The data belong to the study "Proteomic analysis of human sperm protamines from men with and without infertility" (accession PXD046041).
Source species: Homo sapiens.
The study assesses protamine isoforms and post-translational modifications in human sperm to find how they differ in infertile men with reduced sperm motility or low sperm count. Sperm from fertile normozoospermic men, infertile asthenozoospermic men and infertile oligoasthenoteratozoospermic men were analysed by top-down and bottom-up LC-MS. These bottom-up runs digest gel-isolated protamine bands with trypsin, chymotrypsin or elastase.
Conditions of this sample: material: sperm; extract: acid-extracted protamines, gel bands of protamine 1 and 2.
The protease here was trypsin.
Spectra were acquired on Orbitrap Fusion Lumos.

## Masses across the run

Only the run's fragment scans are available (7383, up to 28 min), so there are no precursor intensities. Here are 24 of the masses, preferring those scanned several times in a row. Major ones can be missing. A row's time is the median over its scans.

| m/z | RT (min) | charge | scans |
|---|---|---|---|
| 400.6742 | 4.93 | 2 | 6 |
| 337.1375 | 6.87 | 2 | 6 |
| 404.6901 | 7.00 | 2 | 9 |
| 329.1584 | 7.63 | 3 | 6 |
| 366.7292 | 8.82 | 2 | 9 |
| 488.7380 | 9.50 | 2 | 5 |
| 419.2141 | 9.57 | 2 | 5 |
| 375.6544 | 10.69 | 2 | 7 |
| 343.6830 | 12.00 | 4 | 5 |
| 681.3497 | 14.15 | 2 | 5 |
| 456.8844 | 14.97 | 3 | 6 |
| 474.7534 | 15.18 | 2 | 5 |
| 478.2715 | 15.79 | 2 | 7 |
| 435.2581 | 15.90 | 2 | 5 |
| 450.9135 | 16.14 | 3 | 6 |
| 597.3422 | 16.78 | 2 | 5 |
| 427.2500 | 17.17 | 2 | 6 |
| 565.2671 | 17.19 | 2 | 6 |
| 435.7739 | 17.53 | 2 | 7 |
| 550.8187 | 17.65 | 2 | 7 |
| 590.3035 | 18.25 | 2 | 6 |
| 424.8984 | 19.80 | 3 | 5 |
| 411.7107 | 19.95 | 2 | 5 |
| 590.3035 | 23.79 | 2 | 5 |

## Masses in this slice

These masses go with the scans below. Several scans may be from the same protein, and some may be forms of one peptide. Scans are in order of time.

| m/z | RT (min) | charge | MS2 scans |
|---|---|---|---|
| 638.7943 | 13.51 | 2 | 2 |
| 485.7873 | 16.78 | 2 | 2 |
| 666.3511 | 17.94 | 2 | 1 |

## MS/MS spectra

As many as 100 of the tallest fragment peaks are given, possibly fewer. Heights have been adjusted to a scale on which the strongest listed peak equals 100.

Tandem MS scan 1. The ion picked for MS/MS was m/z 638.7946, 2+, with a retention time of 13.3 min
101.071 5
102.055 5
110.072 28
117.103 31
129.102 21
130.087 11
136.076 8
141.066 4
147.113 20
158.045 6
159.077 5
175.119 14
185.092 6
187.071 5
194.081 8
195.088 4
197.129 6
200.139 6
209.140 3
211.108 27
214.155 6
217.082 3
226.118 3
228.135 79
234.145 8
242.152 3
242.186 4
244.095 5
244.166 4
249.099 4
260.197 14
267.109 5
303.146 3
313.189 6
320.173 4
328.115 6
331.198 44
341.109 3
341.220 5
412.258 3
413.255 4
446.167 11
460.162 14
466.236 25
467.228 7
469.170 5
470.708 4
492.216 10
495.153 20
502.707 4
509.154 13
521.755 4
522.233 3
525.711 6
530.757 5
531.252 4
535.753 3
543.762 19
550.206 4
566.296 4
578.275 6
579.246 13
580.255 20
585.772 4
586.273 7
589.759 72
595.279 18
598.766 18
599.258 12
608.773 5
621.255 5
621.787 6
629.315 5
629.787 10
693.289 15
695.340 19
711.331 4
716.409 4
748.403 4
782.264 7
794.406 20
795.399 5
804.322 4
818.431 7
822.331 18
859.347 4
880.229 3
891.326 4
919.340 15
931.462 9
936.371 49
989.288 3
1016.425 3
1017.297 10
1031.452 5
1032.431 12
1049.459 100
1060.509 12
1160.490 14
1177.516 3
Best hit: VQLNEN(+0.98)SC(+57.02)PSK 0.55
Source protein: Uncharacterized protein SPEM3 (SPEM3, A0A1B0GUW6), if the peptide is right
Labelled peaks:
- 147.113: y1
- 234.145: y2
- 331.198: y3
- 693.289: y6
- 822.331: y7
- 936.371: y8
- 1049.459: y9
- 1177.516: y10
- 228.135: b2
- 341.220: b3
- 129.102: y1-H2O
- 130.087: y1-NH3
- 313.189: y3-H2O
- 804.322: y7-H2O
- 919.340: y8-NH3
- 1031.452: y9-H2O
- 1032.431: y9-NH3
- 1160.490: y10-NH3
- 580.255: y10-H2O++
- 211.108: b2-NH3
- 566.296: b5-H2O
- 200.139: a2
- 629.787: precursor-H2O++
- 185.092: internal PS
- 214.155: internal QL-CO
- 242.152: internal QL
- 244.095: internal NE
- 101.071: Q immonium
- 102.055: E immonium

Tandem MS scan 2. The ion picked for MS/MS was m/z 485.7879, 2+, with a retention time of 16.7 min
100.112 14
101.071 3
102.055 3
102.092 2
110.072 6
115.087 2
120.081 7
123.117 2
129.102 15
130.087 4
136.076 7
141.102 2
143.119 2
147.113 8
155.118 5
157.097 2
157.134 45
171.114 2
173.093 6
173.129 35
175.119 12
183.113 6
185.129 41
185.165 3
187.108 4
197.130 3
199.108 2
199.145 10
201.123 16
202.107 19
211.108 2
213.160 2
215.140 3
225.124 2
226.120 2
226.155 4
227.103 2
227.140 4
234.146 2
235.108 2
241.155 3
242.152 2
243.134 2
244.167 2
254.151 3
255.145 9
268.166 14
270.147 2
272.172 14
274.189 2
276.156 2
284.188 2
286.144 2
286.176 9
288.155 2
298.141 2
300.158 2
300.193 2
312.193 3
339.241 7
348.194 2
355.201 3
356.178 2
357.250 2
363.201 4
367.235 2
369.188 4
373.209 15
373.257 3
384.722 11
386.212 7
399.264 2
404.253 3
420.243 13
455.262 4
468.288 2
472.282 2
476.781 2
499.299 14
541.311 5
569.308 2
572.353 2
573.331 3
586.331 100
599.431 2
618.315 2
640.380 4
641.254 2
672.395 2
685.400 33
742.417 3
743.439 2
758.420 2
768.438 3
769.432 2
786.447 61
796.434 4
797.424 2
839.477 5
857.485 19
Best hit: LATVSLNPR 0.99
Source protein: Protein SPMIP3 (SPMIP3, Q5SVJ3)
Labelled peaks:
- 175.119: y1
- 272.172: y2
- 386.212: y3
- 499.299: y4
- 586.331: y5
- 685.400: y6
- 786.447: y7
- 857.485: y8
- 185.129: b2
- 286.176: b3
- 472.282: b5
- 255.145: y2-NH3
- 369.188: y3-NH3
- 569.308: y5-NH3
- 768.438: y7-H2O
- 384.722: y7-H2O++
- 839.477: y8-H2O
- 420.243: y8-H2O++
- 268.166: b3-H2O
- 367.235: b4-H2O
- 157.134: a2
- 476.781: precursor-H2O++
- 173.093: internal AT
- 173.129: internal TV-CO
- 183.113: internal TV-H2O
- 187.108: internal VS
- 201.123: internal TV
- 270.147: internal TVS-H2O
- 288.155: internal TVS
- 300.193: internal VSL

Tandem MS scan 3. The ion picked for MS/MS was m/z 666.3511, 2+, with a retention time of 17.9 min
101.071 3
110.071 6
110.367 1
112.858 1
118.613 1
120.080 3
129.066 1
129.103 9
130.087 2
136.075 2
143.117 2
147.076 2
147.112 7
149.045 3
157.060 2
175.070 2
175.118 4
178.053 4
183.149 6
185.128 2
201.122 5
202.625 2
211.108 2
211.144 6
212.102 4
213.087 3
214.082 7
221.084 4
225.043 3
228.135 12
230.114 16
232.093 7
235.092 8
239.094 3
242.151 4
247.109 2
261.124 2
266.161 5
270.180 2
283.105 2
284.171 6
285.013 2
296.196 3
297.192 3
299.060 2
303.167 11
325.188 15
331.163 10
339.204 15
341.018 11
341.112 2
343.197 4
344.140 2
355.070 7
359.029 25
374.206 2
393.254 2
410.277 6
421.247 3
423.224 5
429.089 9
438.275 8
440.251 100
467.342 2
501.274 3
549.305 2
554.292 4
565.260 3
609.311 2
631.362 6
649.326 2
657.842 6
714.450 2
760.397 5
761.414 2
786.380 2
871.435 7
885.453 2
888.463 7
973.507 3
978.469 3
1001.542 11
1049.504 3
Best hit: SSGVIQESFLHK 0.99
Source protein: Uncharacterized protein SPEM3 (SPEM3, A0A1B0GUW6)
Labelled peaks:
- 147.112: y1
- 284.171: y2
- 631.362: y5
- 760.397: y6
- 888.463: y7
- 1001.542: y8
- 501.274: y8++
- 175.070: b2
- 232.093: b3
- 331.163: b4
- 129.103: y1-H2O
- 130.087: y1-NH3
- 266.161: y2-H2O
- 871.435: y7-NH3
- 157.060: b2-H2O
- 214.082: b3-H2O
- 554.292: b6-H2O
- 147.076: a2
- 303.167: a4
- 657.842: precursor-NH3++
- 270.180: internal GVI
- 101.071: Q immonium
- 110.071: H immonium
- 120.080: F immonium

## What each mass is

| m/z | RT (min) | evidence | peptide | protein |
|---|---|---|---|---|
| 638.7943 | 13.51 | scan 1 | VQLNEN(+0.98)SC(+57.02)PSK (uncertain) | SPEM3, if the peptide is right |
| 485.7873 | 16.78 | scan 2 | LATVSLNPR | SPMIP3 |
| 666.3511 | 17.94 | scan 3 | SSGVIQESFLHK | SPEM3 |